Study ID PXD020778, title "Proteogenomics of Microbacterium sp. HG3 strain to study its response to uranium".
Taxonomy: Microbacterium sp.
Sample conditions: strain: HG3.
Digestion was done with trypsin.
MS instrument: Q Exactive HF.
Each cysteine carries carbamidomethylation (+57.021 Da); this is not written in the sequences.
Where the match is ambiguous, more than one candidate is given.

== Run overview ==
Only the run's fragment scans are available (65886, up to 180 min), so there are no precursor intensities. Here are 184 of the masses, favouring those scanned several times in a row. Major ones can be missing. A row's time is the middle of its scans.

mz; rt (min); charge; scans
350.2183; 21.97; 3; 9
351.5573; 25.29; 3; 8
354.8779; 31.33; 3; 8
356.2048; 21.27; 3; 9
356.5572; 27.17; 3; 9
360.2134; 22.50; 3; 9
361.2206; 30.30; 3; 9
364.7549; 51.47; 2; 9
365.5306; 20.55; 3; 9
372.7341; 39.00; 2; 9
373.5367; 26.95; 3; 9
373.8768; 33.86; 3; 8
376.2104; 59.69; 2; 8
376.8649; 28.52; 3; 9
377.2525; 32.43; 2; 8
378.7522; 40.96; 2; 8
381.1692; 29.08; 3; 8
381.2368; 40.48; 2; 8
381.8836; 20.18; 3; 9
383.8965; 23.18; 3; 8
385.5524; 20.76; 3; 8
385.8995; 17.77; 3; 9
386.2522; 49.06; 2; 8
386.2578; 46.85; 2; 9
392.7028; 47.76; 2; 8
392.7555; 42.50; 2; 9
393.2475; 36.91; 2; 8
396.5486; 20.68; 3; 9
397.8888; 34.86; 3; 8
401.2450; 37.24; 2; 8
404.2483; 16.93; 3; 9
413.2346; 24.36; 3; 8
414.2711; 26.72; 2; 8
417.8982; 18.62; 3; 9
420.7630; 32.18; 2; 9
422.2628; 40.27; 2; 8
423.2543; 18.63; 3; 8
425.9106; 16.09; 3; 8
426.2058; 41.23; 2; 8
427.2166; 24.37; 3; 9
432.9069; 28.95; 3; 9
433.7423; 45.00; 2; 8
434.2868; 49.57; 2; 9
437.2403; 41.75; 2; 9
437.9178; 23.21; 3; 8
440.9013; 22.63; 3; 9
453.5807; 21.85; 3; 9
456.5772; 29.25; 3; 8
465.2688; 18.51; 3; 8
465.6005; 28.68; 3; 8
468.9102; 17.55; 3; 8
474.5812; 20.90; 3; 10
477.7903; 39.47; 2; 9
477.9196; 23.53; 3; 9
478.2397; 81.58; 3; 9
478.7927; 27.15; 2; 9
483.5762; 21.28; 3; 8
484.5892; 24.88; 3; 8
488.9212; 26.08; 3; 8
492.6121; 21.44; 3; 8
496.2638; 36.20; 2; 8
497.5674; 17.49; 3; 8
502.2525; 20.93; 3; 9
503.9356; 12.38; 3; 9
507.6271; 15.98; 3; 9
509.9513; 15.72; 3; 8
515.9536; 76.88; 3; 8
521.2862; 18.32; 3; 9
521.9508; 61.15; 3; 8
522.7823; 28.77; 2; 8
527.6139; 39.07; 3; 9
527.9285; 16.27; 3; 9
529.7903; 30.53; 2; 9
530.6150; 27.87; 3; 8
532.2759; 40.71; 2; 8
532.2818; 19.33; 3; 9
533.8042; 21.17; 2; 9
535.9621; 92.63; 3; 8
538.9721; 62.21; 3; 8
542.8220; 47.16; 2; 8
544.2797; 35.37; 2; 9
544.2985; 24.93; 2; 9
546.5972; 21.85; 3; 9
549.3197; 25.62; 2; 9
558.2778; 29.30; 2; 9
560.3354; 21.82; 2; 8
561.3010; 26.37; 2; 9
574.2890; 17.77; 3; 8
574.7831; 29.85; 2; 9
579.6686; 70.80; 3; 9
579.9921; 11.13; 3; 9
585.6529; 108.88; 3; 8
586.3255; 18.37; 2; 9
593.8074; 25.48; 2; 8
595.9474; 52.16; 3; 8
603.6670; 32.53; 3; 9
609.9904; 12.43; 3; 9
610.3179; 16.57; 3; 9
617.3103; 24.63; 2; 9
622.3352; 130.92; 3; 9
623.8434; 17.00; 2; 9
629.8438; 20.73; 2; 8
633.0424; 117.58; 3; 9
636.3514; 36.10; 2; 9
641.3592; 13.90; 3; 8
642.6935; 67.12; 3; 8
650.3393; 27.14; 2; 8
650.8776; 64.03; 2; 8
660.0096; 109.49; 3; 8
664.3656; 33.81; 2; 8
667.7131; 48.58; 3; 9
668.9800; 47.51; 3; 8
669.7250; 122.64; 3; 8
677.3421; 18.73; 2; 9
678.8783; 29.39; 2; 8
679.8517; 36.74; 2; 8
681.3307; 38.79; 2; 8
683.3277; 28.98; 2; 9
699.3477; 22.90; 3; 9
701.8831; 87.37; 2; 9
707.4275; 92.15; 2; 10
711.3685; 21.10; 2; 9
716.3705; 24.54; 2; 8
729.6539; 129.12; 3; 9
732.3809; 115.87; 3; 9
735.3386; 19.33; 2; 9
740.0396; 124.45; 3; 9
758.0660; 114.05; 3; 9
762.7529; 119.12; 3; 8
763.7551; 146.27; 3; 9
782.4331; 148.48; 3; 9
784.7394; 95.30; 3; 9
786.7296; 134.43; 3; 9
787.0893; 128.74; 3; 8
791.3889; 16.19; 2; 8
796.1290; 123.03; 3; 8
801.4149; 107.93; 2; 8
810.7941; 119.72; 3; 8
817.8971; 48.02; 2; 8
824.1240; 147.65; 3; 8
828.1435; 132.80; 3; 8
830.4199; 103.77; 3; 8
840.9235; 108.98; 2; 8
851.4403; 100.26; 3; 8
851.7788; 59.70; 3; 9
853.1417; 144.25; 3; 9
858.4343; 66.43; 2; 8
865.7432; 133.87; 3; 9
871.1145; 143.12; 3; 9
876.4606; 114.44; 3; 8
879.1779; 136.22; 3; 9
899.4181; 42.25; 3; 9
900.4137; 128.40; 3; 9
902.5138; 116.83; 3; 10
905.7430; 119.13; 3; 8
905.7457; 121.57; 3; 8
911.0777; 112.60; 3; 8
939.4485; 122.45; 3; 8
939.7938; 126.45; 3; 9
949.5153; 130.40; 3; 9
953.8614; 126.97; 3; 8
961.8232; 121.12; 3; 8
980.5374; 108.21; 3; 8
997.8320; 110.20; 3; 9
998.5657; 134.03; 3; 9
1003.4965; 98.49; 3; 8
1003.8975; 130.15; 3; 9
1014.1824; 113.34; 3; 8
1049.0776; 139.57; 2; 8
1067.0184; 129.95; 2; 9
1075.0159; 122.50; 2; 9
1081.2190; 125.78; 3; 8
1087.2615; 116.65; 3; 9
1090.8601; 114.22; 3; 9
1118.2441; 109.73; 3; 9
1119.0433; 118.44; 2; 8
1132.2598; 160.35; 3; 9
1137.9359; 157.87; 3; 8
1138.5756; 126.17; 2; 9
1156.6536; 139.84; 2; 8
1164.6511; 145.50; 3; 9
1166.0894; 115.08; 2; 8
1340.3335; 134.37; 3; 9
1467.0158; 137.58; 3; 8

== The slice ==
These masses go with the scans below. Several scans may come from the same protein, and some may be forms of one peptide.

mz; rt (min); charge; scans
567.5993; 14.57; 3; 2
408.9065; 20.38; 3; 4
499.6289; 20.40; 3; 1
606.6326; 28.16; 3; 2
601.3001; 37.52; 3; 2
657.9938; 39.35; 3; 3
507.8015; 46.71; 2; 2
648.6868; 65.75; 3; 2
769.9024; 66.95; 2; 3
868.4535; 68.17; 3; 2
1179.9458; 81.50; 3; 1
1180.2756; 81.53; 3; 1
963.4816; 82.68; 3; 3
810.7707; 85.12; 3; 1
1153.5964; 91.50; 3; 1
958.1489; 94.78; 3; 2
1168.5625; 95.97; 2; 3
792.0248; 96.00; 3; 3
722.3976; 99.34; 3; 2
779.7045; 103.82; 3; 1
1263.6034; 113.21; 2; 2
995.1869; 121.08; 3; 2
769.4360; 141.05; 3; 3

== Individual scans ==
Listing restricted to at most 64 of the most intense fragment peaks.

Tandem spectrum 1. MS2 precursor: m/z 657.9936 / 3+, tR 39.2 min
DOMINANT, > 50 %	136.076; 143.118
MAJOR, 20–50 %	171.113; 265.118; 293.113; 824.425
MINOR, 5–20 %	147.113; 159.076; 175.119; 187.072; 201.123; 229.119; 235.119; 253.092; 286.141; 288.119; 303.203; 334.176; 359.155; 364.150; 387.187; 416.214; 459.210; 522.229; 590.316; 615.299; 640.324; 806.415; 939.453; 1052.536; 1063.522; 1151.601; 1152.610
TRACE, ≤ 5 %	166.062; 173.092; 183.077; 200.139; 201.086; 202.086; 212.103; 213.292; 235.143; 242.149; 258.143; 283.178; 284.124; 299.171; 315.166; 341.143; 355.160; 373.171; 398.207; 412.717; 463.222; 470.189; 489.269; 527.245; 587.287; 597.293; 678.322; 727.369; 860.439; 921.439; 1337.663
Candidates: {"AVYEATGEVIDPHTADGVK": 0.99}
What each peak is:
136.076,Imm-Y
143.118,a2
824.425,y8
293.113,internal YE
265.118,internal YE-CO
171.113,b2
939.453,y9
288.119,internal TGE
1052.536,y10
147.113,y1
187.072,internal GE
286.141,internal GEV
303.203,y3
590.316,y6
229.119,internal EV
235.119,internal PH
364.150,internal YEA
159.076,internal TG
387.187,internal TGEV
522.229,internal PHTAD
1152.610,y11 isotope
806.415,y8-H2O
1151.601,y11
334.176,b3
359.155,internal EATG
201.123,internal EV-CO
173.092,internal AT
727.369,y7
921.439,y9-H2O
1337.663,y13
463.222,b4
183.077,internal EA-H2O
201.086,internal EA
412.717,y8^2
489.269,y5

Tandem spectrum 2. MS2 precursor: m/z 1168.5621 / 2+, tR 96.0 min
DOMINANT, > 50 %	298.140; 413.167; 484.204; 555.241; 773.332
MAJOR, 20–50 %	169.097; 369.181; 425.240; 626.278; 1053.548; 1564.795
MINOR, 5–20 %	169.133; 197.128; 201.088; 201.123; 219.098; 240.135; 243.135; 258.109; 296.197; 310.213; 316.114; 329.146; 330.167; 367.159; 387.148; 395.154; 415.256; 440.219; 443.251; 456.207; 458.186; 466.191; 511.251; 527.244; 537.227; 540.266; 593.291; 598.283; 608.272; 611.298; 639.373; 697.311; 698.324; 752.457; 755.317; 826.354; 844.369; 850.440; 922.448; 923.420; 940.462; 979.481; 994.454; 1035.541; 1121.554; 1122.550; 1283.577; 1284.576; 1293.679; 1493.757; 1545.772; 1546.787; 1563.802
Candidates: {"LSLEPVLDDAPAAEAAPAEDAAAE": 0.90}
What each peak is:
413.167,internal PAED
773.332,y8
484.204,internal PAEDA
298.140,internal PAE
555.241,internal PAEDAA
425.240,b4-H2O
1053.548,b10
511.251,internal PAAEAA
540.266,internal PVLDD
443.251,b4
844.369,y9
219.098,y2
1563.802,b16
296.197,b3-H2O
639.373,b6
1284.576,y14 isotope
1546.787,b16-H2O isotope
752.457,b7
1283.577,y14
258.109,internal DAA
310.213,internal PVL
755.317,y8-H2O
240.135,internal APA
1035.541,b10-H2O
316.114,internal AED
329.146,internal DAAA
387.148,internal AEDA
201.123,b2
330.167,internal SLE
458.186,y5-H2O
826.354,y9-H2O
1545.772,b16-H2O
201.088,y2-H2O
415.256,a4

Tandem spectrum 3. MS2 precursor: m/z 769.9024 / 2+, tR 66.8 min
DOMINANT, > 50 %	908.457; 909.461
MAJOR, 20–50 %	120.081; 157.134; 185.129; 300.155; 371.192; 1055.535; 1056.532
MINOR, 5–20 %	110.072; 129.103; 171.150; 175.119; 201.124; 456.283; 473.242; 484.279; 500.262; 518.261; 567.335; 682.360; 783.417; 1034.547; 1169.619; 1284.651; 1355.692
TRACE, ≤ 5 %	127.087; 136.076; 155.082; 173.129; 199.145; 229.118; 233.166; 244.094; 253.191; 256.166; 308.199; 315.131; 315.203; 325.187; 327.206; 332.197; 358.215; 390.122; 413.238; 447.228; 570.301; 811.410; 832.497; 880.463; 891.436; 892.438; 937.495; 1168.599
Candidates: {"AIADLFPEDAALHR": 0.99}
What each peak is:
908.457,y8
157.134,a2
185.129,b2
371.192,b4
300.155,internal IAD
120.081,Imm-F
1055.535,y9
175.119,y1
567.335,y5
473.242,internal DLFP
110.072,Imm-H
456.283,a5
201.124,internal DL-CO
682.360,y6
484.279,b5
229.118,internal DL
256.166,b3
811.410,y7
413.238,internal IADL
892.438,y8-NH3 isotope
1168.599,y10
891.436,y8-NH3
358.215,internal LFP

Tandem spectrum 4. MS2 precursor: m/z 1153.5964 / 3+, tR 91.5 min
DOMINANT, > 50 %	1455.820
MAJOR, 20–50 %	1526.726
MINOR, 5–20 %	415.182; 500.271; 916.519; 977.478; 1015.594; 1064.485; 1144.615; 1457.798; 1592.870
Candidates: {"LGEDIPTNHSPFFAPEIHPTIEVGVTALSAAAR at M+1": 0.90}
From: Amidohydrolase (PWF71_02075, A0AAJ5VC13, Microbacterium maritypicum)
What each peak is:
1455.820,y15
1526.726,b14
916.519,y10
1144.615,y12
1592.870,y16
1015.594,y11
977.478,b9
415.182,b4
1064.485,b10

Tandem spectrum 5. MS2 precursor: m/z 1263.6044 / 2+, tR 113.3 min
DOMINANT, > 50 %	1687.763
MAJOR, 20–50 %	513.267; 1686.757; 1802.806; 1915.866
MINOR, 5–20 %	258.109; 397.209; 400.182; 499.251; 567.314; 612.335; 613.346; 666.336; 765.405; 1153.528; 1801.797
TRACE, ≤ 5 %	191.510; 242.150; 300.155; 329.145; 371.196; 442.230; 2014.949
Candidates: {"ALGEAAVIDPGMFTGSEDVSWFAR": 0.90}
From: Amidohydrolase (PWF71_02075, A0AAJ5VC13, Microbacterium maritypicum)
What each peak is:
1686.757,y15
513.267,b6
612.335,b7
258.109,internal GEA
666.336,y5
765.405,y6
1801.797,y16
1153.528,y10
442.230,b5
329.145,internal GEAA
371.196,b4
300.155,internal LGE
242.150,b3

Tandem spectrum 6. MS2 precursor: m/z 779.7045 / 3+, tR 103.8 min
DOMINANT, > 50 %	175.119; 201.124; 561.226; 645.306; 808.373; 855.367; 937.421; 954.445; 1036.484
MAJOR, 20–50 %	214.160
Candidates: {"VCHTIDEVVTFVEYFGEHR": 0.90}
What each peak is:
175.119,y1
808.373,y6
937.421,y7
954.445,b8
855.367,b7
1036.484,y8
201.124,internal VT
645.306,y5

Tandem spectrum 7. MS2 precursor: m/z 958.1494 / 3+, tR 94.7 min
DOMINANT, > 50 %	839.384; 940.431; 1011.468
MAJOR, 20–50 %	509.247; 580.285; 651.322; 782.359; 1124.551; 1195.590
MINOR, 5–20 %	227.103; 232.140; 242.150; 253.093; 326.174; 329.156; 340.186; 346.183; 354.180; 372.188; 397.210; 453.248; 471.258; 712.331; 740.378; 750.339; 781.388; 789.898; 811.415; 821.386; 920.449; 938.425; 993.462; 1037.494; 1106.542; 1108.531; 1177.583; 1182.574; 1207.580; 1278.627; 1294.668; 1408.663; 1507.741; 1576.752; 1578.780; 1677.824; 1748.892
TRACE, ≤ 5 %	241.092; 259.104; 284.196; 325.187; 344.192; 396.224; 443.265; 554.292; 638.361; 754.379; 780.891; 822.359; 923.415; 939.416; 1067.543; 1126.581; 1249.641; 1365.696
Candidates: {"GGGSLVTSVATHDPEVAVALATGMAAYNGR": 0.99}
From: Phenylacetic acid degradation bifunctional protein PaaZ (paaZ, A0AAJ6AQF5, Microbacterium maritypicum)
What each peak is:
839.384,y8
940.431,y9
1011.468,y10
1124.551,y11
580.285,y5
651.322,y6
1195.590,y12
509.247,y4
782.359,y7
232.140,y2
346.183,y3
227.103,internal PE
1578.780,b17
993.462,y10-H2O
1294.668,y13
1177.583,y12-H2O
1182.574,b13
1106.542,y11-H2O
354.180,b5-H2O
453.248,b6-H2O
471.258,b6
1408.663,b15
329.156,y3-NH3
1507.741,b16
242.150,internal AVA
372.188,b5
326.174,internal PEV
397.210,internal PEVA
789.898,b17^2
253.093,internal HD
1748.892,b19
344.192,a5
1365.696,y14
822.359,y8-NH3
443.265,a6
1067.543,b12
259.104,b4
554.292,b7-H2O
284.196,internal VAL
780.891,b17-H2O^2
754.379,b16^2
241.092,b4-H2O

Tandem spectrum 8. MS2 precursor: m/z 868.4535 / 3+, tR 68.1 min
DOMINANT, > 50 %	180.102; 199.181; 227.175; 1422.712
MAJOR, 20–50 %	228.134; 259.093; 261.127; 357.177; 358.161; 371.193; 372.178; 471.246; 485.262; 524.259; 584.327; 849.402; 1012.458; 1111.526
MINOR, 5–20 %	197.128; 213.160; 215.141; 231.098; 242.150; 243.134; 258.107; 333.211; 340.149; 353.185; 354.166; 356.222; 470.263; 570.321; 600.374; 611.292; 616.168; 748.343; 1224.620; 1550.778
Candidates: {"IIEEVVQEIQPTIVYTHSPHDR": 0.99}
What each peak is:
1422.712,y12
199.181,a2
227.175,b2
485.262,b4
358.161,internal EEV
259.093,internal EE
1111.526,y9
371.193,internal QEI
1012.458,y8
357.177,internal VQE
524.259,y4
849.402,y7
584.327,b5
228.134,internal VQ
471.246,internal IEEV
372.178,internal IEE
1550.778,y13
242.150,internal IQ
258.107,internal QE
611.292,y5
356.222,b3
197.128,internal TI-H2O
340.149,internal EEV-H2O
243.134,internal IE
748.343,y6
1224.620,y10
213.160,internal IV
470.263,internal VQEI
215.141,internal TI
354.166,internal IEE-H2O
353.185,internal QEI-H2O
231.098,internal EE-CO

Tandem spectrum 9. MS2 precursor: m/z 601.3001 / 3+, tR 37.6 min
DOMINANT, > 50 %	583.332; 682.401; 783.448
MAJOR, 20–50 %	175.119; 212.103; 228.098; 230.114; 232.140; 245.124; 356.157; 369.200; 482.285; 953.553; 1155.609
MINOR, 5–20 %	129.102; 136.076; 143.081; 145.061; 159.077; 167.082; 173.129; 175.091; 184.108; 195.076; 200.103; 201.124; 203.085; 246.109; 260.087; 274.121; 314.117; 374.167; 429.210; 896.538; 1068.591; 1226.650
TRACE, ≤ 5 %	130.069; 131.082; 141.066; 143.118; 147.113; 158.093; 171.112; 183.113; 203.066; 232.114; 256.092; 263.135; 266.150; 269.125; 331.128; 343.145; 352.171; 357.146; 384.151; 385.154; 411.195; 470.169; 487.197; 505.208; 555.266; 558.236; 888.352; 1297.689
Candidates: {"SGTQMAASDGLTVTLHGR": 0.99}
From: Amidohydrolase (PWF71_02075, A0AAJ5VC13, Microbacterium maritypicum)
What each peak is:
783.448,y7
583.332,y5
682.401,y6
369.200,y3
232.140,y2
482.285,y4
953.553,y9
228.098,b3-H2O
230.114,internal TQ
175.119,y1
212.103,internal TQ-H2O
1155.609,y11
356.157,b4-H2O
203.085,internal MA
246.109,b3
173.129,internal TV-CO
145.061,b2
175.091,internal MA-CO
374.167,b4
201.124,internal TV
896.538,y8
260.087,internal SDG
143.081,internal AA
159.077,internal GT
1226.650,y12
274.121,internal MAA
558.236,b6-H2O
505.208,b5
158.093,y1-NH3
203.066,internal SD
1297.689,y13
141.066,internal GT-H2O
331.128,internal ASDG
888.352,b10-H2O
143.118,internal GL-CO
183.113,internal TV-H2O
487.197,b5-H2O
131.082,internal GT-CO
352.171,y3-NH3
171.112,internal GL

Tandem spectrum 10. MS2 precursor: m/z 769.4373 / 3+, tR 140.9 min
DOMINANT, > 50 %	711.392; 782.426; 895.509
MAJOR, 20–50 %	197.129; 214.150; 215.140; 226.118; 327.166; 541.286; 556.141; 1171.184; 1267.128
Candidates: {"LTIPQTITIMDAILAGLSAAHR": 0.40, "LTLPQTITIMDAILAGLSAAHR": 0.20, "another sequence or form": 0.40}
I/L variants: identical fragment masses.
From: non-specific serine/threonine protein kinase (MLI01_10980, A0A4Y4B8J4, Microbacterium maritypicum), if the peptide is right
What each peak is for the first candidate:
711.392,y7
895.509,y9
782.426,y8
197.129,b2-H2O
226.118,internal PQ
327.166,internal PQT
541.286,y5
215.140,b2

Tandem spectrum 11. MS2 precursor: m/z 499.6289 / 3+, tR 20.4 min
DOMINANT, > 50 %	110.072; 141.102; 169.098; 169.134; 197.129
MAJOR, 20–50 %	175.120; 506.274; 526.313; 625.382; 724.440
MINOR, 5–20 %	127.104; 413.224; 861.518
Candidates: {"VPAPVTAHVVLTHR": 0.99}
What each peak is:
141.102,internal PA-CO
169.098,internal PA
197.129,b2
110.072,Imm-H
169.134,a2
625.382,y5
175.120,y1
526.313,y4
506.274,internal PVTAH
724.440,y6
861.518,y7
413.224,y3

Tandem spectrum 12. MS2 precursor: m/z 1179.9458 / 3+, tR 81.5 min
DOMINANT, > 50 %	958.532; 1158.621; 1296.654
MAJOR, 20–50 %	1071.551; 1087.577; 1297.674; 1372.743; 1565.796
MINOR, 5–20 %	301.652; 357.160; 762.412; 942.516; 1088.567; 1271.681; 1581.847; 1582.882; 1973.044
Candidates: {"IIRDALMEEPQPATPMQATATIAEPVAGSIATSR at M+1": 0.90}
What each peak is:
958.532,y10
1158.621,y12
1296.654,b11
1372.743,y14
1087.577,y11
1565.796,b14
1071.551,b9
762.412,y8
357.160,internal PMQ
1271.681,y13
942.516,b8

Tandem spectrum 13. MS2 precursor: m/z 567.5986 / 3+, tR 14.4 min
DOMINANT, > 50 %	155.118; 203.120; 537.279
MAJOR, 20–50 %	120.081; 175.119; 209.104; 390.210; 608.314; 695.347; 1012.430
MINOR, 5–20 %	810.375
Candidates: {"VMHAHLSDDSAFQSR": 0.99}
From: non-specific serine/threonine protein kinase (MLI01_10980, A0A4Y4B8J4, Microbacterium maritypicum)
What each peak is:
537.279,y4
203.120,a2
209.104,internal HA
120.081,Imm-F
175.119,y1
1012.430,y9
608.314,y5
695.347,y6
390.210,y3
810.375,y7

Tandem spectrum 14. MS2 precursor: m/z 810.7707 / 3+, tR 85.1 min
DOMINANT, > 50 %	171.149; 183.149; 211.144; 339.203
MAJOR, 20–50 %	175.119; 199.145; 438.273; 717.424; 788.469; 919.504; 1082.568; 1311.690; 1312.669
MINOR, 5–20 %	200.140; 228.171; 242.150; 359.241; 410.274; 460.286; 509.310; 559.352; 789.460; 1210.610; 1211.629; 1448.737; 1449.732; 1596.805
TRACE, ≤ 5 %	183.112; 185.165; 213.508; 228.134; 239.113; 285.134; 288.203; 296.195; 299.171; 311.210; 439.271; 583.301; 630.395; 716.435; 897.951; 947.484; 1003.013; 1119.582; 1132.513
Candidates: {"VVPLQVAGAFHTQYMASAVTALR": 0.99}
What each peak is:
183.149,internal PL-CO
339.203,internal PLQ
211.144,internal PL
171.149,a2
175.119,y1
1311.690,y12
1082.568,y10
788.469,y8
199.145,b2
919.504,y9
717.424,y7
438.273,internal VPLQ
1210.610,y11
1449.732,y13 isotope
460.286,y4
242.150,internal LQ
1448.737,y13
200.140,internal QV-CO
559.352,y5
509.310,internal PLQVA
359.241,y3
299.171,internal QVA
1003.013,y19-NH3^2
947.484,y18^2
239.113,internal HT
285.134,internal FH
630.395,y6
897.951,y17^2
1119.582,b22-H2O^2
288.203,y2
228.134,internal QV
296.195,b3

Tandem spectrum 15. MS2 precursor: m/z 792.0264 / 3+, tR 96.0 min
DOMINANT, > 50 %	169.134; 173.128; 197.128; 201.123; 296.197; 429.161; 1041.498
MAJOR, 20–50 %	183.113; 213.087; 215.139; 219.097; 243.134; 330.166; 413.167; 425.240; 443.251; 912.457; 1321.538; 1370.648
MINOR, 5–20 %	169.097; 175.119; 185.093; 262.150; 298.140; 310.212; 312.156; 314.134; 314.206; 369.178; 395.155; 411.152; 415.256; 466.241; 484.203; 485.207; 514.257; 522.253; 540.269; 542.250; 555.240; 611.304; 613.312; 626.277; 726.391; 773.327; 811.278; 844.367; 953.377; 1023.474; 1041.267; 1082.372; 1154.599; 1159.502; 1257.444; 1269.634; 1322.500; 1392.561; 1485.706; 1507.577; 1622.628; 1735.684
Candidates: {"LSLEPVLDDAPAAEAAPAEDAAAE plus a calcium ion in place of two protons (+37.947 Da), site not determined": 0.40, "another sequence or form": 0.60}
What each peak is:
296.197,b3-H2O
201.123,b2
173.128,a2
219.097,y2
330.166,internal SLE
425.240,b4-H2O
1321.538,y14
413.167,internal PAED
443.251,b4
183.113,b2-H2O
298.140,internal PAE
415.256,a4
540.269,internal PVLDD
1392.561,y15
314.206,b3
1735.684,y18
773.327,y8
611.304,internal PVLDDA
555.240,internal PAEDAA
310.212,internal PVL
312.156,internal SLE-H2O
484.203,internal PAEDA
1622.628,y17
1507.577,y16
844.367,y9
369.178,internal APAE

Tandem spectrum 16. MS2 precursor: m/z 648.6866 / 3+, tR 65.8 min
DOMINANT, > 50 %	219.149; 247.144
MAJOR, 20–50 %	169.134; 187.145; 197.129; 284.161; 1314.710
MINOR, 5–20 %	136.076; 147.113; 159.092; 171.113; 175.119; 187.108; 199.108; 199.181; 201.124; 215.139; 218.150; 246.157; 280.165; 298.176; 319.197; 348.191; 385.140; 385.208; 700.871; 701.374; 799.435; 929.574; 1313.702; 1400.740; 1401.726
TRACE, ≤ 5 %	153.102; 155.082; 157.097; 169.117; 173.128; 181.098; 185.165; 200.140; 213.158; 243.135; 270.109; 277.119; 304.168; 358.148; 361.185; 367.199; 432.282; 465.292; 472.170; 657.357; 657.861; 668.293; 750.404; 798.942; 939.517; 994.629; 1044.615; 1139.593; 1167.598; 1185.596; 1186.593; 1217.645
Candidates: {"FVTPVSPGDDIRVELTAK": 0.99}
From: Phenylacetic acid degradation bifunctional protein PaaZ (paaZ, A0AAJ6AQF5, Microbacterium maritypicum)
What each peak is:
219.149,a2
247.144,b2
169.134,internal PV-CO
197.129,internal PV
187.145,internal LT-CO
284.161,internal PVS
147.113,y1
218.150,y2
171.113,internal TP-CO
348.191,b3
199.108,internal TP
1313.702,y12
1400.740,y13
201.124,y2-NH3
385.208,internal TPVS
187.108,internal VS
929.574,y8
298.176,internal VTP
319.197,y3
215.139,internal LT
280.165,internal VTP-H2O
701.374,y13^2 isotope
700.871,y13^2
181.098,internal TP-H2O
657.861,y12^2 isotope
657.357,y12^2
200.140,y2-H2O
243.135,internal EL
432.282,y4
798.942,y15^2
155.082,internal PG
1044.615,y9
750.404,y14^2
465.292,y8^2
270.109,internal PGD

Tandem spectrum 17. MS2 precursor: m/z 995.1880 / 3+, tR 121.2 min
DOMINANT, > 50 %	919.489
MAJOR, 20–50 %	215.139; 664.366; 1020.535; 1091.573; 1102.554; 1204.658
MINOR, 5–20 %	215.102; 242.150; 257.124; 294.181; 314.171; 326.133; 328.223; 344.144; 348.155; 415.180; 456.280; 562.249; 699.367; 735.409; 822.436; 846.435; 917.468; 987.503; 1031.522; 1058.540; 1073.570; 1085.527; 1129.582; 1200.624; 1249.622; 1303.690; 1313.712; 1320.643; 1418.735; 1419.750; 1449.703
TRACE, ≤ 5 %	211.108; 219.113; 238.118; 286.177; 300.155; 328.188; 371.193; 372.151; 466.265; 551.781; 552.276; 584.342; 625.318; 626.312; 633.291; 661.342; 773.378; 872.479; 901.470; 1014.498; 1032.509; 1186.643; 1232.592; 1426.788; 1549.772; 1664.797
Candidates: unidentified

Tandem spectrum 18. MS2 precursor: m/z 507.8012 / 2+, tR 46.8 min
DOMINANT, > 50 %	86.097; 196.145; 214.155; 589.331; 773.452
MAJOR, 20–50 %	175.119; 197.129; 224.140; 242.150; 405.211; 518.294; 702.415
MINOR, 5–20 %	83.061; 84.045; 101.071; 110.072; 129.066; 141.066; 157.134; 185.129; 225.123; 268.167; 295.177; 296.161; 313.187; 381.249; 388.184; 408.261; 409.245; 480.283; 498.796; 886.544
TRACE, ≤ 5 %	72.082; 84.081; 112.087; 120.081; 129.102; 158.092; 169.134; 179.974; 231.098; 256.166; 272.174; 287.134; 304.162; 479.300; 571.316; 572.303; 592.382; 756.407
Candidates: {"QLALALTER": 0.99}
From: Phenylacetic acid degradation bifunctional protein PaaZ (paaZ, A0AAJ6AQF5, Microbacterium maritypicum)
What each peak is:
773.452,y7
86.097,Imm-L/I
589.331,y5
214.155,a2
518.294,y4
702.415,y6
224.140,b2-H2O
175.119,y1
405.211,y3
242.150,b2
295.177,b3-H2O
157.134,internal LA-CO
296.161,b3-NH3
185.129,internal LA
409.245,b4-NH3
101.071,a1
313.187,b3
84.045,Imm-E-H2O
886.544,y8
225.123,b2-NH3
498.796,p-H2O^2
388.184,y3-NH3
408.261,b4-H2O
480.283,b5-NH3
304.162,y2
158.092,y1-NH3
256.166,internal ALA
479.300,b5-H2O
231.098,internal TE
572.303,y5-NH3
592.382,b6-H2O
571.316,y5-H2O
287.134,y2-NH3
112.087,Imm-R-NH3

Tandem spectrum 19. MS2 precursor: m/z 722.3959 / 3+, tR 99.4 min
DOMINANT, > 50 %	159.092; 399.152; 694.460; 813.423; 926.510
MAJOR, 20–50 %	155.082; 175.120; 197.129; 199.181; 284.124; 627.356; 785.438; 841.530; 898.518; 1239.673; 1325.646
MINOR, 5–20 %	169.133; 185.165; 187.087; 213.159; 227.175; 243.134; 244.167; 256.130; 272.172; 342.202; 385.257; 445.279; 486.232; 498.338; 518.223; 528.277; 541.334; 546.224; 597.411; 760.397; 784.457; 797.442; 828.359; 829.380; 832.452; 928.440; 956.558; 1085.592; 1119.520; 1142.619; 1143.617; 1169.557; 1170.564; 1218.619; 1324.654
Candidates: {"RLEEVWLPGEDFPVILPR": 0.99}
What each peak is:
694.460,y6
926.510,b7
813.423,b6
399.152,internal PGED
159.092,Imm-W
898.518,a7
841.530,y7
1239.673,y11
199.181,internal IL-CO
284.124,internal PGE
155.082,internal PG
197.129,internal PV
175.120,y1
385.257,y3
498.338,y4
169.133,internal PV-CO
227.175,internal IL
1324.654,b11
956.558,y8
1143.617,y10 isotope
272.172,y2
597.411,y5
1142.619,y10
243.134,internal LE
256.130,b4-NH3^2
185.165,internal VI-CO
528.277,b4
213.159,internal VI
1085.592,y9

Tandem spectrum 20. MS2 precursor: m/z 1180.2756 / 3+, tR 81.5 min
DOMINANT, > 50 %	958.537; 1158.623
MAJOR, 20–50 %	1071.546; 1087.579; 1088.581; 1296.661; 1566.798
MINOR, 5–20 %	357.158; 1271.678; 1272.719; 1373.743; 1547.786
Candidates: {"IIRDALMEEPQPATPMQATATIAEPVAGSIATSR at M+2": 0.55, "another sequence or form": 0.45}
What each peak is:
958.537,y10
1158.623,y12
1088.581,y11 isotope
1296.661,b11
1071.546,b9
1087.579,y11
1547.786,b14-H2O
357.158,internal PMQ
1271.678,y13

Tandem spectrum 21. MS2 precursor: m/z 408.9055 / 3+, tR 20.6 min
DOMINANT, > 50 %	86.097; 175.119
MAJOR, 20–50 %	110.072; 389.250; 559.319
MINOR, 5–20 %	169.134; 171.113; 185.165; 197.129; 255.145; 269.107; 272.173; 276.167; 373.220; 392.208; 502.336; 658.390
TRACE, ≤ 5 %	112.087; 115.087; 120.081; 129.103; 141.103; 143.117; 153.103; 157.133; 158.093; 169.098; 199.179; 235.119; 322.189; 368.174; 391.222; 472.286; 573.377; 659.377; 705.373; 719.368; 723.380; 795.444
Candidates: {"IAHATASALLTR": 0.99}
What each peak is:
86.097,Imm-L/I
175.119,y1
389.250,y3
110.072,Imm-H
276.167,y2
502.336,y4
705.373,b8-H2O
158.093,y1-NH3
573.377,y5
157.133,a2
723.380,b8
322.189,b3
112.087,Imm-R-NH3
Apparently also in the isolation window: TPVMHVSVTPR/3 at m/z 408.56, with y2 272.173, y3 373.220, y4 472.286, y5 559.319, y6 658.390, y7 795.444

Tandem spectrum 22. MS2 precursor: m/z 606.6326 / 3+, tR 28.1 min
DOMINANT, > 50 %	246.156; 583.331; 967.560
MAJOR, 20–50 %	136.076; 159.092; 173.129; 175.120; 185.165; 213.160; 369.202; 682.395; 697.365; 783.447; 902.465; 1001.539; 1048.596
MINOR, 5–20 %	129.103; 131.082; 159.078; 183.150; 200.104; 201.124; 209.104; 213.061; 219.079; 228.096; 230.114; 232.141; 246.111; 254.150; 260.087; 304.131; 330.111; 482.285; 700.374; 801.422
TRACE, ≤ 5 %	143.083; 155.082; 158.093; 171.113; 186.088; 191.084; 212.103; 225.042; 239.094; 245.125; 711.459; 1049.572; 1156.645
Compared with scan 9, this peptide measures about 16.00 Da heavier. The peaks in common include that scan's b3, y1, y2, y3, y4, y5, y6 and y7.
Candidates: {"SGTQM[+15.9949]AASDGLTVTLHGR": 0.90}
From: Amidohydrolase (PWF71_02075, A0AAJ5VC13, Microbacterium maritypicum)
What each peak is:
583.331,y5
783.447,y7
682.395,y6
175.120,y1
369.202,y3
482.285,y4
232.141,y2
228.096,b3-H2O
230.114,internal AAS
246.111,b3
260.087,internal SDG
158.093,y1-NH3
212.103,internal AAS-H2O

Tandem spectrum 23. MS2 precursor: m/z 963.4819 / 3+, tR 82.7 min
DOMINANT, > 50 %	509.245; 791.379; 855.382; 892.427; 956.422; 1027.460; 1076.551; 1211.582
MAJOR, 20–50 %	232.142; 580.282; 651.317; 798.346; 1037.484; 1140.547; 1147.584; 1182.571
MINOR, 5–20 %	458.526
Against scan 7, the neutral mass is about 16.00 Da heavier. The peaks in common include that scan's b13, y2, y4, y5 and y6. Moved by the same mass: that scan's y7 to 798.346, y8 to 855.382, y9 to 956.422, y10 to 1027.460, y11 to 1140.547.
Candidates: {"GGGSLVTSVATHDPEVAVALATGM[+15.9949]AAYNGR": 0.90}
From: Phenylacetic acid degradation bifunctional protein PaaZ (paaZ, A0AAJ6AQF5, Microbacterium maritypicum)
What each peak is:
892.427,y9-CH4SO
855.382,y8
1027.460,y10
791.379,y8-CH4SO
956.422,y9
509.245,y4
1211.582,y12
1076.551,y11-CH4SO
580.282,y5
1140.547,y11
651.317,y6
1147.584,y12-CH4SO
1182.571,b13
798.346,y7
232.142,y2

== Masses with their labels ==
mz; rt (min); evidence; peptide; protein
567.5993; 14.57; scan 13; VMHAHLSDDSAFQSR; non-specific serine/threonine protein kinase (A0A4Y4B8J4)
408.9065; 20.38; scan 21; IAHATASALLTR; -
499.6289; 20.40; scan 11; VPAPVTAHVVLTHR; -
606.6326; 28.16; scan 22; SGTQM[+15.9949]AASDGLTVTLHGR; Amidohydrolase (A0AAJ5VC13)
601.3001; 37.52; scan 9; SGTQMAASDGLTVTLHGR; Amidohydrolase (A0AAJ5VC13)
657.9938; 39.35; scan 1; AVYEATGEVIDPHTADGVK; -
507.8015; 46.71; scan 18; QLALALTER; paaZ
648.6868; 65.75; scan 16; FVTPVSPGDDIRVELTAK; paaZ
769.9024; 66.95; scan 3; AIADLFPEDAALHR; -
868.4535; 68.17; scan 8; IIEEVVQEIQPTIVYTHSPHDR; -
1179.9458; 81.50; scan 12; IIRDALMEEPQPATPMQATATIAEPVAGSIATSR at M+1; -
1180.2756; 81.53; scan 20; IIRDALMEEPQPATPMQATATIAEPVAGSIATSR at M+2 (uncertain); -
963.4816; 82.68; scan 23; GGGSLVTSVATHDPEVAVALATGM[+15.9949]AAYNGR; paaZ
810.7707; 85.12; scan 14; VVPLQVAGAFHTQYMASAVTALR; -
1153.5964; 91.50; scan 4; LGEDIPTNHSPFFAPEIHPTIEVGVTALSAAAR at M+1; Amidohydrolase (A0AAJ5VC13)
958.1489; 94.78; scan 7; GGGSLVTSVATHDPEVAVALATGMAAYNGR; paaZ
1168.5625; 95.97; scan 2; LSLEPVLDDAPAAEAAPAEDAAAE; -
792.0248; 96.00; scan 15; LSLEPVLDDAPAAEAAPAEDAAAE plus a calcium ion in place of two protons (+37.947 Da), site not determined (only a guess); -
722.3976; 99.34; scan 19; RLEEVWLPGEDFPVILPR; -
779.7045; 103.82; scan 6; VCHTIDEVVTFVEYFGEHR; -
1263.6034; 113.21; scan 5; ALGEAAVIDPGMFTGSEDVSWFAR; Amidohydrolase (A0AAJ5VC13)
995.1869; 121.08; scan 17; unknown; -
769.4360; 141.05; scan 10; LTIPQTITIMDAILAGLSAAHR (only a guess); non-specific serine/threonine protein kinase (A0A4Y4B8J4), if the peptide is right

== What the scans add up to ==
- Scans 4, 5, 9 and 22: 3 peptides of Amidohydrolase (PWF71_02075, A0AAJ5VC13, Microbacterium maritypicum). These scans cover residues 176-193, 317-340 and 368-400 of its 404 residues.
- Scans 7, 16, 18 and 23: 3 peptides of Phenylacetic acid degradation bifunctional protein PaaZ (paaZ, A0AAJ6AQF5, Microbacterium maritypicum). These scans cover residues 73-81, 433-462 and 633-650 of its 693 residues.